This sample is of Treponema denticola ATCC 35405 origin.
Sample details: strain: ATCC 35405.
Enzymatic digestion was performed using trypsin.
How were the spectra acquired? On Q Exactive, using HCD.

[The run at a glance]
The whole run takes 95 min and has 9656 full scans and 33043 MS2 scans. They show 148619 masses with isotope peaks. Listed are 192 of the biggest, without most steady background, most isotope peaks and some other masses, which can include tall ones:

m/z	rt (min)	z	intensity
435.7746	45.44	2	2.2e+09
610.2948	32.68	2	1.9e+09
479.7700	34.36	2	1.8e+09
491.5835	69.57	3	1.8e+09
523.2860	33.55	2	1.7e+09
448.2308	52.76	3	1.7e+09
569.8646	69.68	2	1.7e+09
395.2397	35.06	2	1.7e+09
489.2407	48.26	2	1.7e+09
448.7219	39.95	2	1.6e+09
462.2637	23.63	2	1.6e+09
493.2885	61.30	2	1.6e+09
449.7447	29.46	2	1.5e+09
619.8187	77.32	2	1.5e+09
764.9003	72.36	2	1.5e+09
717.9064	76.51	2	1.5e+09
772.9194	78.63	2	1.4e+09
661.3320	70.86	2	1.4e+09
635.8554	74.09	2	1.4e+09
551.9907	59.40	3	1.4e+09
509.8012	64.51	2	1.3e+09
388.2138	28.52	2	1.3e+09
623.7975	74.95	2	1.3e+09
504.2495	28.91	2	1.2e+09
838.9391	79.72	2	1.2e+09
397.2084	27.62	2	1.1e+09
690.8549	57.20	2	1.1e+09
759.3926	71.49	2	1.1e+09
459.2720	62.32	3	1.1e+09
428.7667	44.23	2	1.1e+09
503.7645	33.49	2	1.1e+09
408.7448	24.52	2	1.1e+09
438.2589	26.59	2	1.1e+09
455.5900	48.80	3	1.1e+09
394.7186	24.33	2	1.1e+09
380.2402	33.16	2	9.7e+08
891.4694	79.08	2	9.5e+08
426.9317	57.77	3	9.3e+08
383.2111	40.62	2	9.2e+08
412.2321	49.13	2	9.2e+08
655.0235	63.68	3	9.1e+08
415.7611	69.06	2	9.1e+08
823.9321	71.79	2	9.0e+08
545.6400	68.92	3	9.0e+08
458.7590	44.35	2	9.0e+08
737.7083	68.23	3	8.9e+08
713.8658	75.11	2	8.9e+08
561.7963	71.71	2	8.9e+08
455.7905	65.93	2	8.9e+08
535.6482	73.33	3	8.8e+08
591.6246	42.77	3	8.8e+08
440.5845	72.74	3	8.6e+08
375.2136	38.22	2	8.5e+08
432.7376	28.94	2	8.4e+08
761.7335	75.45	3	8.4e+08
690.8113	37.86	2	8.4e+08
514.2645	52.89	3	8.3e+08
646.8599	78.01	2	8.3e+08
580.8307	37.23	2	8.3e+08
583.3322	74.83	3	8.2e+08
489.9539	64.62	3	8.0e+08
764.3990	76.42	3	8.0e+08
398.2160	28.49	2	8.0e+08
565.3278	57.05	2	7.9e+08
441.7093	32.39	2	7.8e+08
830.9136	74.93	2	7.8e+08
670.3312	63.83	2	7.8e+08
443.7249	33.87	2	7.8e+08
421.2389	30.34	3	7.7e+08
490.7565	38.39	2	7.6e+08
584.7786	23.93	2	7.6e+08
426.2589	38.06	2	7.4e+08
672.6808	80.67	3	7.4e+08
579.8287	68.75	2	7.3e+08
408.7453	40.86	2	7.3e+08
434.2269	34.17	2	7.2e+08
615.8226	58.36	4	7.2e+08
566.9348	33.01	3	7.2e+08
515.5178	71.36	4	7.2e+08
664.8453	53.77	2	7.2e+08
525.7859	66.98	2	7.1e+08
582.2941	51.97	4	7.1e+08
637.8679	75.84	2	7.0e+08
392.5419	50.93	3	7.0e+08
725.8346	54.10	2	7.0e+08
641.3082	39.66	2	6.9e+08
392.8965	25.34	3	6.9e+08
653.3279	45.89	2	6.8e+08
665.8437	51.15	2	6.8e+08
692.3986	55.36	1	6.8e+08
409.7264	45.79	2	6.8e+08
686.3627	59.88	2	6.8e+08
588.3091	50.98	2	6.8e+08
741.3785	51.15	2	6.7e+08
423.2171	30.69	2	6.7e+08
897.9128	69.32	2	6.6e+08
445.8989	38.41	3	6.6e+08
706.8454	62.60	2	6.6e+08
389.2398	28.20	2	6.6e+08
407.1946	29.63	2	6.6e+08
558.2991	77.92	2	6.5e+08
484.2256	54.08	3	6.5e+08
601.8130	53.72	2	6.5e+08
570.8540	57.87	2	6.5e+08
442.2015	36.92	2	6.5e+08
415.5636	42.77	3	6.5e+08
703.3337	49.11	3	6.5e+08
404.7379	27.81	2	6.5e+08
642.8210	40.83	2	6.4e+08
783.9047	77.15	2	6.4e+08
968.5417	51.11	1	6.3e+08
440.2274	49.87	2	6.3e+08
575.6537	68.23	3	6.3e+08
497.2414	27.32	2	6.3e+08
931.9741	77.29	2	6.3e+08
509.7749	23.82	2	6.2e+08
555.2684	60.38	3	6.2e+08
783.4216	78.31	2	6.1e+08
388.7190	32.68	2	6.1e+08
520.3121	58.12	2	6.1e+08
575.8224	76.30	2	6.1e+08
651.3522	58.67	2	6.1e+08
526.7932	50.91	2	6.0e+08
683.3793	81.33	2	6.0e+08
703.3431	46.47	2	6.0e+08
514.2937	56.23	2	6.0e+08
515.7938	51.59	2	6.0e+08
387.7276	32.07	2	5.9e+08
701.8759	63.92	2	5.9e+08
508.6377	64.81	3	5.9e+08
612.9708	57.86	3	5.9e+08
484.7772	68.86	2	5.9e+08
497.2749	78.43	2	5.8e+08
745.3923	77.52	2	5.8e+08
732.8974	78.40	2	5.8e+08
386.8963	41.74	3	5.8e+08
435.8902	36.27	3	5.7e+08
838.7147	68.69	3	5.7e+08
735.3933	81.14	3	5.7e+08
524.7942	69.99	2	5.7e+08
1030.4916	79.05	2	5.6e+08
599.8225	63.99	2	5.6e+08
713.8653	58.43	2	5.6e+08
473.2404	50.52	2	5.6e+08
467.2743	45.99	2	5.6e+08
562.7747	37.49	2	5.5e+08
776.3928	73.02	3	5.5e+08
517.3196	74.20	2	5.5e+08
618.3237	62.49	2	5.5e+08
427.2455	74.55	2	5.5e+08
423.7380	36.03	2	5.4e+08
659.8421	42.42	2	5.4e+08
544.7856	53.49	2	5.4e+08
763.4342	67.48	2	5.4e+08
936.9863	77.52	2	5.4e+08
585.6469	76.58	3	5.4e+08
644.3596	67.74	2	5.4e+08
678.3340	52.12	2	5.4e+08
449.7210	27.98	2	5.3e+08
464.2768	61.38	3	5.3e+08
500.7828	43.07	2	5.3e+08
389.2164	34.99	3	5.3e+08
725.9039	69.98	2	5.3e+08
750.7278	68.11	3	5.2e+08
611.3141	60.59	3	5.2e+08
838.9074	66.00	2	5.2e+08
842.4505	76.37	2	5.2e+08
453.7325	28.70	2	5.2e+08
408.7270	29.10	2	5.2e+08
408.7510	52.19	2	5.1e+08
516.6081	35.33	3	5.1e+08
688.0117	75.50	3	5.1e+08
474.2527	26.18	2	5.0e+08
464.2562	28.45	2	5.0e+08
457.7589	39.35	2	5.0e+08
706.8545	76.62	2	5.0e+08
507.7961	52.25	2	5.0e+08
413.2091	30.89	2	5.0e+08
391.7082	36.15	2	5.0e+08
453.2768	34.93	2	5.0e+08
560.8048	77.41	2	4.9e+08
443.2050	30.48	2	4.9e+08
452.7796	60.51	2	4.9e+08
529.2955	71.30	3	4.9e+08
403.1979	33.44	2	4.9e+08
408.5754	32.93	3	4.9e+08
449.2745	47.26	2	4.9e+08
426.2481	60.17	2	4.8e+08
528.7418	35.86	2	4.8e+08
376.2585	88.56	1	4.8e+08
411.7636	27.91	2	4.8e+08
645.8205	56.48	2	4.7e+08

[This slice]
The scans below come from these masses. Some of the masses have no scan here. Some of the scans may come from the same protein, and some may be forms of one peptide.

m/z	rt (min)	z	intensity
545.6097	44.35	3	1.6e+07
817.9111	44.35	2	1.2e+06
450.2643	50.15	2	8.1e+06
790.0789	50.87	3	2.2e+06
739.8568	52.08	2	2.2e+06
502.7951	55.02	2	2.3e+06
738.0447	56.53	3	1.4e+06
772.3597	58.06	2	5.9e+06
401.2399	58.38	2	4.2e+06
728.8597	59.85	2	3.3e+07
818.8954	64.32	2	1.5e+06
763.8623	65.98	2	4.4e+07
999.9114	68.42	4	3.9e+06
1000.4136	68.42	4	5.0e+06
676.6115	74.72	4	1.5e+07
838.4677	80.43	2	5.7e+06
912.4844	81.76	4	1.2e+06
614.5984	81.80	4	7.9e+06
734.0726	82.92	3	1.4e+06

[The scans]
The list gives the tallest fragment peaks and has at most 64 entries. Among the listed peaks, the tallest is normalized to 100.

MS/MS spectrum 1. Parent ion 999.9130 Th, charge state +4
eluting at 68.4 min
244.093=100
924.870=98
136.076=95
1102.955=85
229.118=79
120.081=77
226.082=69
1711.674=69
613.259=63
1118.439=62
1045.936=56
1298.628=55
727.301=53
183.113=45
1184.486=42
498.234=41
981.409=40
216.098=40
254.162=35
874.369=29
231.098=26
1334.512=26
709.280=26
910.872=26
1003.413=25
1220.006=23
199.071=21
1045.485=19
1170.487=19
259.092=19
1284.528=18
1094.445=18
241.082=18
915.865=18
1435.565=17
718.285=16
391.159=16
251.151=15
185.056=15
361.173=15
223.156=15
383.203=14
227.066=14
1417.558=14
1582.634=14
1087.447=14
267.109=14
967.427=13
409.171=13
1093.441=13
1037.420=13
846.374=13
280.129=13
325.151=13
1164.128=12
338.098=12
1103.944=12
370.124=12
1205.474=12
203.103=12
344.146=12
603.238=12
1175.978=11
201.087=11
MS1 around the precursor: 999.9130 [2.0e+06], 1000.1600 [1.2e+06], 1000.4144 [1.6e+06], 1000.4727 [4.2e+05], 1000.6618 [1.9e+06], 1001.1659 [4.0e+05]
Top hit: RPEDDNFEDSETFEHIENYAEEENNHSQTENEV
How sure: confident
What each peak is: 120.081 -> imm F, 136.076 -> imm Y, 201.087 -> internal AE, 203.103 -> internal ET-CO, 216.098 -> internal SQ, 223.156 -> internal HI-CO, 226.082 -> internal EN-H2O, 229.118 -> y2-H2O, 231.098 -> internal ET, 241.082 -> internal EE-H2O, 244.093 -> internal EN, 251.151 -> internal HI, 254.162 -> b2, 259.092 -> internal EE, 267.109 -> internal EH, 344.146 -> y3-NH3, 361.173 -> y3, 383.203 -> b3, 391.159 -> internal NFE, 498.234 -> b4, 603.238 -> b10^2, 613.259 -> b5, 718.285 -> b12^2, 727.301 -> b6, 846.374 -> a7, 874.369 -> b7, 915.865 -> b15-H2O^2, 924.870 -> b15^2, 981.409 -> b16^2, 1003.413 -> b8, 1037.420 -> b17-NH3^2, 1045.936 -> b17^2, 1093.441 -> b27^3, 1094.445 -> b18-NH3^2, 1102.955 -> b18^2, 1118.439 -> b9, 1175.978 -> b19-NH3^2, 1184.486 -> b19^2, 1205.474 -> b10, 1220.006 -> b20^2, 1284.528 -> b21^2, 1334.512 -> b11, 1417.558 -> b12-H2O, 1435.565 -> b12, 1582.634 -> b13, 1711.674 -> b14

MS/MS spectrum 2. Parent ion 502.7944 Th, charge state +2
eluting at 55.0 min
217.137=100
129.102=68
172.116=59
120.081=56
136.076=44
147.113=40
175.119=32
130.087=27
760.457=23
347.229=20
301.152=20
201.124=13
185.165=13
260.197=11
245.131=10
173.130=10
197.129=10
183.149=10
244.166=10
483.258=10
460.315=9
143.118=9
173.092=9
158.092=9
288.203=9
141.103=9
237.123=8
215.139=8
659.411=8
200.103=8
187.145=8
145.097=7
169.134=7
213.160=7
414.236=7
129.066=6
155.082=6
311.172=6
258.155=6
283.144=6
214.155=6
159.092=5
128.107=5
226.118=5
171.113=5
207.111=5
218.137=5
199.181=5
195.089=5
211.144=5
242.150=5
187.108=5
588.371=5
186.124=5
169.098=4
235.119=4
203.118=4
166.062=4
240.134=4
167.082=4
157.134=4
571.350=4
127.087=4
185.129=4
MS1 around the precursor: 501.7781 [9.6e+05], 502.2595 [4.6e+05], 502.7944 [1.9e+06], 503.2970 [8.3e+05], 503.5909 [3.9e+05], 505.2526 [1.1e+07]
Top hit: MITAQISIK
How sure: confident
What each peak is: 129.102 -> y1-H2O, 130.087 -> y1-NH3, 147.113 -> y1, 217.137 -> a2, 245.131 -> b2, 260.197 -> y2, 301.152 -> internal TAQ, 347.229 -> y3, 414.236 -> internal ITAQ, 460.315 -> y4, 571.350 -> y5-NH3, 588.371 -> y5, 659.411 -> y6, 760.457 -> y7

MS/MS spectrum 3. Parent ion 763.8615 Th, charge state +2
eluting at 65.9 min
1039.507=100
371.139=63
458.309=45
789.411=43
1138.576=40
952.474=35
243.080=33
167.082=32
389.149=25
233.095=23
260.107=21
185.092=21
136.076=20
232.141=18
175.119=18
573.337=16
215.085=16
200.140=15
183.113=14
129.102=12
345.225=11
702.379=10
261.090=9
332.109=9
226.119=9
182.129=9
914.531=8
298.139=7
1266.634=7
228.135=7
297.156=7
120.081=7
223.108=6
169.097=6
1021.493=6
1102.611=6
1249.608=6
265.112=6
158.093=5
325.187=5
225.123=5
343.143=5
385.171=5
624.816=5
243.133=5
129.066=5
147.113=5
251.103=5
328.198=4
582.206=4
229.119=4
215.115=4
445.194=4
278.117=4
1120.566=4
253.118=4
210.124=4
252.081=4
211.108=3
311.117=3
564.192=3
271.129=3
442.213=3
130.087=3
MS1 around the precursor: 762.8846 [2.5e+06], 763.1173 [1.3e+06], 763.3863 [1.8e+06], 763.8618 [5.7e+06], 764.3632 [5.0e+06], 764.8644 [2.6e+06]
Top hit: EMQVSYSEDLLGR
How sure: confident
What each peak is: 136.076 -> imm Y, 158.093 -> y1-NH3, 175.119 -> y1, 200.140 -> internal QV-CO, 215.115 -> y2-NH3, 223.108 -> internal SY-CO, 228.135 -> internal QV, 229.119 -> internal DL, 232.141 -> y2, 233.095 -> a2, 243.080 -> b2-H2O, 251.103 -> internal SY, 260.107 -> internal MQ, 261.090 -> b2, 328.198 -> y3-NH3, 332.109 -> internal SED, 345.225 -> y3, 371.139 -> b3-H2O, 389.149 -> b3, 445.194 -> internal SEDL, 458.309 -> y4, 573.337 -> y5, 624.816 -> y11-H2O^2, 702.379 -> y6, 789.411 -> y7, 952.474 -> y8, 1021.493 -> y9-H2O, 1039.507 -> y9, 1120.566 -> y10-H2O, 1138.576 -> y10, 1249.608 -> y11-NH3, 1266.634 -> y11

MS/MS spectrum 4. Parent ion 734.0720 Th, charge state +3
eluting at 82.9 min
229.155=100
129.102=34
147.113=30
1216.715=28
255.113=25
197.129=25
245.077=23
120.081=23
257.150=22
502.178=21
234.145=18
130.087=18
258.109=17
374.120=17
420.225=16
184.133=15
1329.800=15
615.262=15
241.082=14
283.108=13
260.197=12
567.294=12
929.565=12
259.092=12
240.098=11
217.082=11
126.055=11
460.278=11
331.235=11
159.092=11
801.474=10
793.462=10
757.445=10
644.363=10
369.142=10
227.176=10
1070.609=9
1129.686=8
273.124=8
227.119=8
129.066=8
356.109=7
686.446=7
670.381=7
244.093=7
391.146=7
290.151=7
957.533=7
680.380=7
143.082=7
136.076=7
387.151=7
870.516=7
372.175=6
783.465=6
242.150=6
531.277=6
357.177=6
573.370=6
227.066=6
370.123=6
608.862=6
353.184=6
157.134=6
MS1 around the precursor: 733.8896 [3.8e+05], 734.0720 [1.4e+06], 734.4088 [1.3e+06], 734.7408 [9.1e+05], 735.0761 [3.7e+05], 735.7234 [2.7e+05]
Top hit: IE(me)DEEQLISSLKDLIEAIK
How sure: probable
What each peak is: 129.102 -> y1-H2O, 130.087 -> y1-NH3, 147.113 -> y1, 229.155 -> a2, 257.150 -> b2, 260.197 -> y2, 331.235 -> y3, 356.109 -> internal DEE-H2O, 369.142 -> internal EEQ-H2O, 372.175 -> b3, 374.120 -> internal DEE, 387.151 -> internal EEQ, 460.278 -> y4, 502.178 -> internal DEEQ, 608.862 -> y11^2, 686.446 -> y6, 783.465 -> y7-H2O, 801.474 -> y7, 929.565 -> y8, 1129.686 -> y10, 1216.715 -> y11, 1329.800 -> y12

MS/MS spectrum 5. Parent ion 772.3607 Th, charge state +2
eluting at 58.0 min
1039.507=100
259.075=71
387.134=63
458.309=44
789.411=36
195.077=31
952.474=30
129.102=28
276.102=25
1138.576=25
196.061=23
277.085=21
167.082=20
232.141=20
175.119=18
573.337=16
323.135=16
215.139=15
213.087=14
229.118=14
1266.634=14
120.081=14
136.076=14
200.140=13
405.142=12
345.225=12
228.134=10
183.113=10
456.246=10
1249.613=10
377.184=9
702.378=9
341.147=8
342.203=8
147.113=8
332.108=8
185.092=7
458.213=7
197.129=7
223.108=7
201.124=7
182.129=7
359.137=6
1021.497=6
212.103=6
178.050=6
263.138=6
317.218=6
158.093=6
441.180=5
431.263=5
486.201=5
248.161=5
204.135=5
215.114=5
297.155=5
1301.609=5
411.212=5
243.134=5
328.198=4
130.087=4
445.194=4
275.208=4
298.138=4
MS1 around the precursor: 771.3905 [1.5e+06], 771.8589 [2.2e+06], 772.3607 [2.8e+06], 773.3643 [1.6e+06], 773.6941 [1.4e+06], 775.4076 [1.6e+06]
Top hit: EM(ox)QVSYSEDLLGR picked at isotope +1
How sure: confident
What each peak is: 136.076 -> imm Y, 158.093 -> y1-NH3, 175.119 -> y1, 200.140 -> internal QV-CO, 201.124 -> internal DL-CO, 213.087 -> b2-CH4SO, 215.114 -> y2-NH3, 228.134 -> internal QV, 229.118 -> internal DL, 232.141 -> y2, 259.075 -> b2-H2O, 276.102 -> internal M(ox)Q, 277.085 -> b2, 328.198 -> y3-NH3, 332.108 -> internal SED, 341.147 -> b3-CH4SO, 342.203 -> internal DLL, 345.225 -> y3, 387.134 -> b3-H2O, 405.142 -> b3, 445.194 -> internal SEDL, 458.309 -> y4, 486.201 -> b4-H2O, 573.337 -> y5, 702.378 -> y6, 789.411 -> y7, 952.474 -> y8, 1021.497 -> y9-H2O, 1039.507 -> y9, 1138.576 -> y10, 1249.613 -> y11-NH3, 1266.634 -> y11

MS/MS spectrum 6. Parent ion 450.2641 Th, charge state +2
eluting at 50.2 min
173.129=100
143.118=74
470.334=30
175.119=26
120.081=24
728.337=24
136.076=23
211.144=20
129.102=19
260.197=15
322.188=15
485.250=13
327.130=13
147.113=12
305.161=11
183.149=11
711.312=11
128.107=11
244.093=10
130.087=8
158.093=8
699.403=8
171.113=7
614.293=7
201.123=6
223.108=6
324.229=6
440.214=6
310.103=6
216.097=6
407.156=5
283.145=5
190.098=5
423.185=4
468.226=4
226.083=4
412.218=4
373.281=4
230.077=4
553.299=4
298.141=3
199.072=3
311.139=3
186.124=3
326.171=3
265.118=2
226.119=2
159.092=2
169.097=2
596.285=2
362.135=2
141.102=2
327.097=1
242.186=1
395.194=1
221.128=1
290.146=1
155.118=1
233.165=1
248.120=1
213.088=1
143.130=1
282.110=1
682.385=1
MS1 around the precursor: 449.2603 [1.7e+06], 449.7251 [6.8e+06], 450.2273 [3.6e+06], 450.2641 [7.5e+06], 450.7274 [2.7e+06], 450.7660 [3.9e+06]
Top hit: SINDPLLK
How sure: confident
What each peak is: 129.102 -> y1-H2O, 130.087 -> y1-NH3, 147.113 -> y1, 173.129 -> a2, 201.123 -> b2, 242.186 -> y2-H2O, 260.197 -> y2, 298.141 -> b3-NH3, 324.229 -> internal PLL, 326.171 -> internal DPL, 327.130 -> internal NDP, 373.281 -> y3, 440.214 -> internal INDP, 470.334 -> y4, 699.403 -> y6

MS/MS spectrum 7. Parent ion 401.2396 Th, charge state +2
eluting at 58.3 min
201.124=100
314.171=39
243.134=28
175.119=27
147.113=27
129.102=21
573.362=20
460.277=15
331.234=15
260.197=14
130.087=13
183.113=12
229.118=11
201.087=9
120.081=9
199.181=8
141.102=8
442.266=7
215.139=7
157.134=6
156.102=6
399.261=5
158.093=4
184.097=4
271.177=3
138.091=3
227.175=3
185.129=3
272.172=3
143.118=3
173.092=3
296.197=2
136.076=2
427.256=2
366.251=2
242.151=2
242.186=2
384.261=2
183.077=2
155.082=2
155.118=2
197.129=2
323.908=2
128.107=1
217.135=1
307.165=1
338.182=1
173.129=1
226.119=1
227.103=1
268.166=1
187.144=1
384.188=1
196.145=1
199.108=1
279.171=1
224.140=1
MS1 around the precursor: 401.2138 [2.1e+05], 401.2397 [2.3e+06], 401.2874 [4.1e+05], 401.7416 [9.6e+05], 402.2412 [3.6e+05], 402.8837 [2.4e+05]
Relative to scan 4, this peptide measures about 1398.73 Da lighter. The peaks in common include scan 4's y1, y2, y3 and y4.
Top hit: DLIEAIK
How sure: probable
What each peak is: 129.102 -> y1-H2O, 130.087 -> y1-NH3, 147.113 -> y1, 157.134 -> internal AI-CO, 173.092 -> internal EA-CO, 183.077 -> internal EA-H2O, 185.129 -> internal AI, 199.181 -> internal LI-CO, 201.087 -> internal EA, 201.124 -> a2, 215.139 -> internal IE-CO, 227.175 -> internal LI, 229.118 -> b2, 242.186 -> y2-H2O, 243.134 -> internal IE, 260.197 -> y2, 314.171 -> internal IEA, 331.234 -> y3, 427.256 -> internal LIEA, 442.266 -> y4-H2O, 460.277 -> y4, 573.362 -> y5

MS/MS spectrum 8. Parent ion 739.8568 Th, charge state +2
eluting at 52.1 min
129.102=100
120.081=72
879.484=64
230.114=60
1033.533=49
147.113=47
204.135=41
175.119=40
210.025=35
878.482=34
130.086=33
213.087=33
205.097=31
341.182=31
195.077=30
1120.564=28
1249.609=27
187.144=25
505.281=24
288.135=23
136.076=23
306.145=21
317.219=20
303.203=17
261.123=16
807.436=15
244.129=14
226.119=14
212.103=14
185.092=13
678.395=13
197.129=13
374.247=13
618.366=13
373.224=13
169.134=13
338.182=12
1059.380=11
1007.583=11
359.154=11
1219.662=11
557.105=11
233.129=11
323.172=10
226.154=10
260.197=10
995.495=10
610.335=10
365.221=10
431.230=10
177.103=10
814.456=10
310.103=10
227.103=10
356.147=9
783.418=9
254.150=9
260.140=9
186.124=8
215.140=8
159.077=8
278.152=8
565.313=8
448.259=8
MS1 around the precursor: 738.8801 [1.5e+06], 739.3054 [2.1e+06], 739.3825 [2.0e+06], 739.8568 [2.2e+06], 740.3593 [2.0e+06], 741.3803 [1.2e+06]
Top hit: TQESPEELNLYR
How sure: probable
What each peak is: 136.076 -> imm Y, 175.119 -> y1, 212.103 -> b2-H2O, 213.087 -> b2-NH3, 230.114 -> b2, 338.182 -> y2, 356.147 -> internal PEE, 359.154 -> b3, 565.313 -> y4, 678.395 -> y5, 807.436 -> y6, 1033.533 -> y8, 1120.564 -> y9, 1249.609 -> y10

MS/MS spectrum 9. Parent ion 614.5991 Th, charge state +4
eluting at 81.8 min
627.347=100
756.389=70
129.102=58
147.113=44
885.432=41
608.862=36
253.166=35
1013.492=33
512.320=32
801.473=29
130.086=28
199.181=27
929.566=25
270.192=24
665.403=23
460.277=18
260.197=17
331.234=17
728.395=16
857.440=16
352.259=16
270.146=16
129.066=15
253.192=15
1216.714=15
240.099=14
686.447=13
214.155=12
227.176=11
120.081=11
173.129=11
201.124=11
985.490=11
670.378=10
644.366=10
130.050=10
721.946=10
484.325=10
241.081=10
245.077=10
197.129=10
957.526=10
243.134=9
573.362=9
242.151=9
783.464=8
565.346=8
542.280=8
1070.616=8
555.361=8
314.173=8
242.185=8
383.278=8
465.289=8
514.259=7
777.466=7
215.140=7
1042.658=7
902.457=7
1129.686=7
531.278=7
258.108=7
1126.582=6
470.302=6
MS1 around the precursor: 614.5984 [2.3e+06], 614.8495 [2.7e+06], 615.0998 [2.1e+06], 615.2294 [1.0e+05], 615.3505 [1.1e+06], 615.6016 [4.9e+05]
Against scan 7, this peptide measures about 1653.90 Da heavier. Recurring here: scan 7's y1, y2, y3, y4 and y5.
Top hit: IRIEDEEQLISSLKDLIEAIK
How sure: confident
What each peak is: 129.102 -> y1-H2O, 130.086 -> y1-NH3, 147.113 -> y1, 173.129 -> internal IS-CO, 199.181 -> internal LI-CO, 201.124 -> internal IS, 214.155 -> internal QL-CO, 215.140 -> internal IE-CO, 227.176 -> internal LI, 240.099 -> internal EQ-H2O, 242.151 -> internal QL, 242.185 -> y2-H2O, 243.134 -> internal IE, 245.077 -> internal ED, 253.166 -> b2-NH3, 258.108 -> internal EQ, 260.197 -> y2, 270.192 -> b2, 314.173 -> b5^2, 331.234 -> y3, 383.278 -> b3, 460.277 -> y4, 465.289 -> y8^2, 470.302 -> internal LKDL, 484.325 -> a4, 512.320 -> b4, 514.259 -> internal RIED, 565.346 -> y10^2, 573.362 -> y5, 608.862 -> y11^2, 627.347 -> b5, 665.403 -> y12^2, 686.447 -> y6, 721.946 -> y13^2, 728.395 -> a6, 756.389 -> b6, 777.466 -> y14-NH3^2, 783.464 -> y7-H2O, 801.473 -> y7, 857.440 -> a7, 885.432 -> b7, 929.566 -> y8, 985.490 -> a8, 1013.492 -> b8, 1042.658 -> y9, 1126.582 -> b9, 1129.686 -> y10, 1216.714 -> y11

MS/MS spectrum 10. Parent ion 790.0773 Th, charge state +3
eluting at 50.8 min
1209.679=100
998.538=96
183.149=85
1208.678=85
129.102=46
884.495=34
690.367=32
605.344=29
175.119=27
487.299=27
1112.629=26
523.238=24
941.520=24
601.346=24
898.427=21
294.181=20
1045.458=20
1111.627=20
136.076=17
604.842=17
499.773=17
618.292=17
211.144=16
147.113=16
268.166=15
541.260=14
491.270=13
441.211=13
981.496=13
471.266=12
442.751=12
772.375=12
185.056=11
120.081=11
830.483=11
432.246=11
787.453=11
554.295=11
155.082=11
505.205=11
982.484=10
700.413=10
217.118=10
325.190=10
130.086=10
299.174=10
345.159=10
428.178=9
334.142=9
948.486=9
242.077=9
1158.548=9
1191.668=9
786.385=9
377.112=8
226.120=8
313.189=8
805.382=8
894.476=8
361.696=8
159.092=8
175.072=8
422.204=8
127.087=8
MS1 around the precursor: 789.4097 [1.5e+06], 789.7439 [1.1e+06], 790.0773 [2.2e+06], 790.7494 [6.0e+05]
Top hit: DSGPALKDNM(ox)IPIGGPSVNPSKR picked at isotope +2
How sure: confident
What each peak is: 127.087 -> internal GP-CO, 155.082 -> internal GP, 175.072 -> a2, 175.119 -> y1, 183.149 -> internal IP-CO, 185.056 -> b2-H2O, 211.144 -> internal IP, 226.120 -> internal GPA, 242.077 -> b3-H2O, 268.166 -> internal PIG, 313.189 -> internal PSK, 325.190 -> internal PIGG, 377.112 -> internal DNM(ox), 428.178 -> b5, 441.211 -> b9-NH3^2, 442.751 -> y8^2, 471.266 -> y9^2, 487.299 -> y4, 499.773 -> y10^2, 505.205 -> internal KDNM(ox), 523.238 -> b10^2, 541.260 -> b6, 601.346 -> y5, 604.842 -> y12^2, 605.344 -> y12^2 13C, 700.413 -> y6, 787.453 -> y7, 884.495 -> y8, 898.427 -> b9, 941.520 -> y9, 998.538 -> y10, 1045.458 -> b10, 1111.627 -> y11, 1112.629 -> y11 13C, 1158.548 -> b11, 1208.678 -> y12, 1209.679 -> y12 13C

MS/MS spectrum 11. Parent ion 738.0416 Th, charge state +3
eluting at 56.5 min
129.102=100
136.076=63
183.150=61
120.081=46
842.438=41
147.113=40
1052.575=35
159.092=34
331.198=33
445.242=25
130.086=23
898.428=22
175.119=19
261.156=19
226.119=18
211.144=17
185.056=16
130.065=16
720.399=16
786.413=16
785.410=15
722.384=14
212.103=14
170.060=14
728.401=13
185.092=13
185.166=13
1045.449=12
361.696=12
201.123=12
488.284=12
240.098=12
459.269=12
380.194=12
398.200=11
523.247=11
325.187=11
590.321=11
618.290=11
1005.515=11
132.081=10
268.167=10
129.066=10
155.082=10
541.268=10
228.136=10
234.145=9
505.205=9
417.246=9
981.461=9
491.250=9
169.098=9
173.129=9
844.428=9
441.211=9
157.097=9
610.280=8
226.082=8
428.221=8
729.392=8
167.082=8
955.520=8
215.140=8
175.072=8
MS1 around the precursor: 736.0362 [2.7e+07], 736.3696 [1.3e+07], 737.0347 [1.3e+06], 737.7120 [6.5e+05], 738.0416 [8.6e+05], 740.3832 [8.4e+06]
Top hit: DSGPALKDNM(ox)IPIGGPSVNPSK picked at isotope +2
How sure: probable
What each peak is: 129.102 -> y1-H2O, 130.086 -> y1-NH3, 147.113 -> y1, 157.097 -> y3-H2O^2, 175.072 -> a2, 185.056 -> b2-H2O, 212.103 -> internal GGP, 226.119 -> internal GPA, 228.136 -> internal IGG, 234.145 -> y2, 268.167 -> internal PIG, 325.187 -> internal PIGG, 331.198 -> y3, 445.242 -> y4, 505.205 -> internal KDNM(ox), 523.247 -> b6-H2O, 541.268 -> b6, 728.401 -> y7, 785.410 -> y8, 786.413 -> y8 13C, 842.438 -> y9, 898.428 -> b9, 955.520 -> y10, 981.461 -> b10-CH4SO, 1052.575 -> y11

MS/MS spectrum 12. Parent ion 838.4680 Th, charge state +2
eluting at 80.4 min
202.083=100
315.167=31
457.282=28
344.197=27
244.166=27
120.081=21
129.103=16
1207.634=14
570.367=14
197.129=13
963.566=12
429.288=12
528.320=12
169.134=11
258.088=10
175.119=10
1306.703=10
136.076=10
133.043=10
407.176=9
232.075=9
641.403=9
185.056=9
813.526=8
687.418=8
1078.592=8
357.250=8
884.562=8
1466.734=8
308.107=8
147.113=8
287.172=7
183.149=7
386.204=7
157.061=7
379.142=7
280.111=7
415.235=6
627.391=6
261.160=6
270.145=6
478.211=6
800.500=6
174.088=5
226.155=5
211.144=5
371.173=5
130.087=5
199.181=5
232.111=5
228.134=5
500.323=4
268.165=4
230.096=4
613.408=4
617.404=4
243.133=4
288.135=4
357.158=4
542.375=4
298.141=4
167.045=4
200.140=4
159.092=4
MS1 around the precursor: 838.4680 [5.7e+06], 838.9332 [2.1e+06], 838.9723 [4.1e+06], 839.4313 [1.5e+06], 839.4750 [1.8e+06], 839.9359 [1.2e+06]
Top hit: SNIAC(cam)FVAPVFLLPK
How sure: confident
What each peak is: 120.081 -> imm F, 129.103 -> y1-H2O, 130.087 -> y1-NH3, 133.043 -> imm C(cam), 147.113 -> y1, 174.088 -> a2, 185.056 -> b2-NH3, 202.083 -> b2, 226.155 -> y2-H2O, 244.166 -> y2, 268.165 -> internal VAP, 287.172 -> a3, 298.141 -> b3-NH3, 315.167 -> b3, 344.197 -> internal PVF, 357.250 -> y3, 379.142 -> internal AC(cam)F, 386.204 -> b4, 407.176 -> internal C(cam)FV, 415.235 -> internal FVAP, 457.282 -> internal PVFL, 478.211 -> internal AC(cam)FV, 570.367 -> internal PVFLL, 617.404 -> y5, 813.526 -> y7, 884.562 -> y8
Another precursor seems to contribute: LPC(cam)VEDYLSVVLNR (2+, m/z 838.94): 175.119 -> y1, 211.144 -> b2, 371.173 -> b3, 687.418 -> y6, 800.500 -> y7, 963.566 -> y8, 1078.592 -> y9, 1207.634 -> y10, 1306.703 -> y11, 1466.734 -> y12

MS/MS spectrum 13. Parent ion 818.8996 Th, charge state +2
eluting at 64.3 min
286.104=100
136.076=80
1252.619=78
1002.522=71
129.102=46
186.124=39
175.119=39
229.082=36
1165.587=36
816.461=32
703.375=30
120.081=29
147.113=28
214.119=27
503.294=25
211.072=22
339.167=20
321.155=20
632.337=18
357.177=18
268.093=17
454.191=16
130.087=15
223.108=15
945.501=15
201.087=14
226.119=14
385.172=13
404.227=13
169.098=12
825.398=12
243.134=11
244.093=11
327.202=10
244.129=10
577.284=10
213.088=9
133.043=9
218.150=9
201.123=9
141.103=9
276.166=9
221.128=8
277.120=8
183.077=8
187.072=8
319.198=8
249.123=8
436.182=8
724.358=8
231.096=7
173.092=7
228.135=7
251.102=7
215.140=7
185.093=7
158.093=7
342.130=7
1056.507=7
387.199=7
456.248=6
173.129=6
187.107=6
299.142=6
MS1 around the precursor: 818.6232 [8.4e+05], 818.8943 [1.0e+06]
Top hit: (ac)-ADGVSYGELAEVQTR
How sure: likely
What each peak is: 136.076 -> imm Y, 158.093 -> y1-NH3, 169.098 -> internal VS-H2O, 175.119 -> y1, 187.072 -> internal GE, 187.107 -> internal VS, 201.087 -> a2, 211.072 -> b2-H2O, 215.140 -> internal EL-CO, 223.108 -> internal SY-CO, 226.119 -> internal GVS-H2O, 228.135 -> internal VQ, 229.082 -> b2, 243.134 -> internal EL, 244.129 -> internal GVS, 251.102 -> internal SY, 268.093 -> b3-H2O, 276.166 -> y2, 286.104 -> b3, 357.177 -> a4, 385.172 -> b4, 387.199 -> y3-NH3, 404.227 -> y3, 454.191 -> b5-H2O, 503.294 -> y4, 632.337 -> y5, 703.375 -> y6, 816.461 -> y7, 945.501 -> y8, 1002.522 -> y9, 1165.587 -> y10, 1252.619 -> y11

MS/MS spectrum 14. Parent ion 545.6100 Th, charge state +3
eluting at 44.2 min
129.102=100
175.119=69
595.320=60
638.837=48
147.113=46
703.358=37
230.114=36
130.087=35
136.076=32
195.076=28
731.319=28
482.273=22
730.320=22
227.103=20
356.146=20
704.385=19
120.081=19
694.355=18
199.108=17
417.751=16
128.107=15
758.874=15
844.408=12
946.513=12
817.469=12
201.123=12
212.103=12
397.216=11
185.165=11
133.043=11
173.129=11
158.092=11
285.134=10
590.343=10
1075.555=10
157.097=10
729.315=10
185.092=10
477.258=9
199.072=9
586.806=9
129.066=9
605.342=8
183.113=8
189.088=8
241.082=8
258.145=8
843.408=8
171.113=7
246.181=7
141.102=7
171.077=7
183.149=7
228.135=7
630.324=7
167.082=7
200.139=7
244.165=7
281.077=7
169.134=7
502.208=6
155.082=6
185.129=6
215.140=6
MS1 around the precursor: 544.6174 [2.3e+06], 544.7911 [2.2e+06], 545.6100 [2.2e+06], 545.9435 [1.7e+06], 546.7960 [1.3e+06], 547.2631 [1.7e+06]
Top hit: TQESPEELNLYRR
How sure: confident
What each peak is: 136.076 -> imm Y, 157.097 -> internal SP-CO, 158.092 -> y1-NH3, 167.082 -> internal SP-H2O, 175.119 -> y1, 185.092 -> internal SP, 199.108 -> internal PE-CO, 200.139 -> internal LN-CO, 212.103 -> b2-H2O, 227.103 -> internal PE, 228.135 -> internal LN, 230.114 -> b2, 356.146 -> internal PEE, 417.751 -> y6^2, 477.258 -> y3-NH3, 482.273 -> y7^2, 586.806 -> y9-NH3^2, 590.343 -> y4-NH3, 595.320 -> y9^2, 630.324 -> y10-NH3^2, 638.837 -> y10^2, 694.355 -> y11-H2O^2, 703.358 -> y11^2, 704.385 -> y5-NH3, 758.874 -> y12-NH3^2, 817.469 -> y6-NH3, 946.513 -> y7-NH3, 1075.555 -> y8-NH3

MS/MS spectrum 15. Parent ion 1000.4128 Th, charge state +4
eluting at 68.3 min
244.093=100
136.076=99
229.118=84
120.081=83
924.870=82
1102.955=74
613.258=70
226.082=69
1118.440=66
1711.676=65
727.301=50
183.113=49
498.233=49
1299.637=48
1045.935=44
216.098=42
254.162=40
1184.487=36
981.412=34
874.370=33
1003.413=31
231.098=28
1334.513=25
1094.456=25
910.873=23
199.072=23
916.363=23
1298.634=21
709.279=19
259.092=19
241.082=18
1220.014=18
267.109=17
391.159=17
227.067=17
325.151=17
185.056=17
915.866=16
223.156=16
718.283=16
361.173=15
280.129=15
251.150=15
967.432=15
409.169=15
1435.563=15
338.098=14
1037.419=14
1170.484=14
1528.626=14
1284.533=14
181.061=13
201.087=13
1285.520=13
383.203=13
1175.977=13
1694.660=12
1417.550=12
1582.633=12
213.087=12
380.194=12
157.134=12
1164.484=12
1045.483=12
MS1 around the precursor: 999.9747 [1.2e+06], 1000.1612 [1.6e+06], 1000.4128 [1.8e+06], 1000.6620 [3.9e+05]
Top hit: RPEDDNFEDSETFEHIENYAEEENNHSQTENEV picked at isotope +2
How sure: probable
What each peak is: 120.081 -> imm F, 136.076 -> imm Y, 201.087 -> internal AE, 213.087 -> internal ET-H2O, 216.098 -> internal SQ, 223.156 -> internal HI-CO, 226.082 -> internal EN-H2O, 229.118 -> y2-H2O, 231.098 -> internal ET, 241.082 -> internal EE-H2O, 244.093 -> internal EN, 251.150 -> internal HI, 254.162 -> b2, 259.092 -> internal EE, 267.109 -> internal EH, 361.173 -> y3, 380.194 -> internal EHI, 383.203 -> b3, 391.159 -> internal NFE, 498.233 -> b4, 613.258 -> b5, 718.283 -> b12^2, 727.301 -> b6, 874.370 -> b7, 915.866 -> b15-H2O^2, 916.363 -> b15-NH3^2, 924.870 -> b15^2, 981.412 -> b16^2, 1003.413 -> b8, 1037.419 -> b17-NH3^2, 1045.935 -> b17^2, 1102.955 -> b18^2, 1118.440 -> b9, 1175.977 -> b19-NH3^2, 1184.487 -> b19^2, 1220.014 -> b20^2, 1284.533 -> b21^2, 1334.513 -> b11, 1417.550 -> b12-H2O, 1435.563 -> b12, 1582.633 -> b13, 1694.660 -> b14-NH3, 1711.676 -> b14

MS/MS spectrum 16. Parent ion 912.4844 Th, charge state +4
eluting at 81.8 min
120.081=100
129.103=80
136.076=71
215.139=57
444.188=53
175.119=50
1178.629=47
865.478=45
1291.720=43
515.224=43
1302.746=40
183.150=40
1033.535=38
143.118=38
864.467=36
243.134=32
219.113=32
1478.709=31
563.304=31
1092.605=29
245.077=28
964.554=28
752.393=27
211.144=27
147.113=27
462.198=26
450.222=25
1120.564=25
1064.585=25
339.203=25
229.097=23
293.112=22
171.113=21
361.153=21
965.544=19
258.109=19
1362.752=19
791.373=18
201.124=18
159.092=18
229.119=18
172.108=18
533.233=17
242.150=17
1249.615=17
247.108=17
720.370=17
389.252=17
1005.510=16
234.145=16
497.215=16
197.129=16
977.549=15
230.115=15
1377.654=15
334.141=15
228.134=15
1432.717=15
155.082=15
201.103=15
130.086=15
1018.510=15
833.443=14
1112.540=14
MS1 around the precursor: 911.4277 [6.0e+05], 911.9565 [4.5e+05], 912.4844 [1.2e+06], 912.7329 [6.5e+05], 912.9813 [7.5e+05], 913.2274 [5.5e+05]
Top hit: IEDEEQLISSLKDLIEAIKTQESPEELNLYR picked at isotope +1
How sure: possible
What each peak is: 136.076 -> imm Y, 175.119 -> y1, 215.139 -> a2, 243.134 -> b2, 1033.535 -> y8, 1064.585 -> y18-H2O^2, 1120.564 -> y9, 1249.615 -> y10, 1377.654 -> y11, 1478.709 -> y12

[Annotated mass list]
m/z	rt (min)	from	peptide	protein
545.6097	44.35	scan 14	TQESPEELNLYRR	DbpA RNA binding domain protein (Q73K25)
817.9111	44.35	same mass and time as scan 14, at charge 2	TQESPEELNLYRR	DbpA RNA binding domain protein (Q73K25)
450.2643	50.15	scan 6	SINDPLLK	DUF5723 domain-containing protein (Q73ML8)
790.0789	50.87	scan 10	DSGPALKDNM(ox)IPIGGPSVNPSKR picked at isotope +2	atpB
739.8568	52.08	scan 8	TQESPEELNLYR	DbpA RNA binding domain protein (Q73K25)
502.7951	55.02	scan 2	MITAQISIK	DUF5723 domain-containing protein (Q73ML8)
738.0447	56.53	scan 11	DSGPALKDNM(ox)IPIGGPSVNPSK picked at isotope +2	atpB
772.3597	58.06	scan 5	EM(ox)QVSYSEDLLGR picked at isotope +1	atpB
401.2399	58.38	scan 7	DLIEAIK	DbpA RNA binding domain protein (Q73K25)
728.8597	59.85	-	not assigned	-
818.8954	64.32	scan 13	(ac)-ADGVSYGELAEVQTR (uncertain)	atpB, if the peptide is right
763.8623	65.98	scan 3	EMQVSYSEDLLGR	atpB
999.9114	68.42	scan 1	RPEDDNFEDSETFEHIENYAEEENNHSQTENEV	DbpA RNA binding domain protein (Q73K25)
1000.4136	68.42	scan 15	RPEDDNFEDSETFEHIENYAEEENNHSQTENEV picked at isotope +2	DbpA RNA binding domain protein (Q73K25)
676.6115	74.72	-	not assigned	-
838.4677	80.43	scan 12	SNIAC(cam)FVAPVFLLPK	DUF5723 domain-containing protein (Q73ML8)
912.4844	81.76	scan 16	IEDEEQLISSLKDLIEAIKTQESPEELNLYR picked at isotope +1 (uncertain)	DbpA RNA binding domain protein (Q73K25), if the peptide is right
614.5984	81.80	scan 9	IRIEDEEQLISSLKDLIEAIK	DbpA RNA binding domain protein (Q73K25)
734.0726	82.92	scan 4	IE(me)DEEQLISSLKDLIEAIK	DbpA RNA binding domain protein (Q73K25)

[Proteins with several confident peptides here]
- Scans 1, 4, 7, 8, 9, 14 and 15: 6 peptides of DbpA RNA binding domain protein (TDE_2592, Q73K25). These scans cover residues 5-38 and 176-208 of its 208 residues. Scan 16 may belong here too.
- Scans 2, 6 and 12: 3 peptides of DUF5723 domain-containing protein (TDE_1490, Q73ML8). These scans cover residues 276-298 and 374-382 of its 385 residues.
- Scans 3, 5, 10 and 11: 3 peptides of V-type ATP synthase beta chain (atpB, Q73M29). These scans cover residues 73-85 and 95-117 of its 431 residues. Scan 13 may belong here too.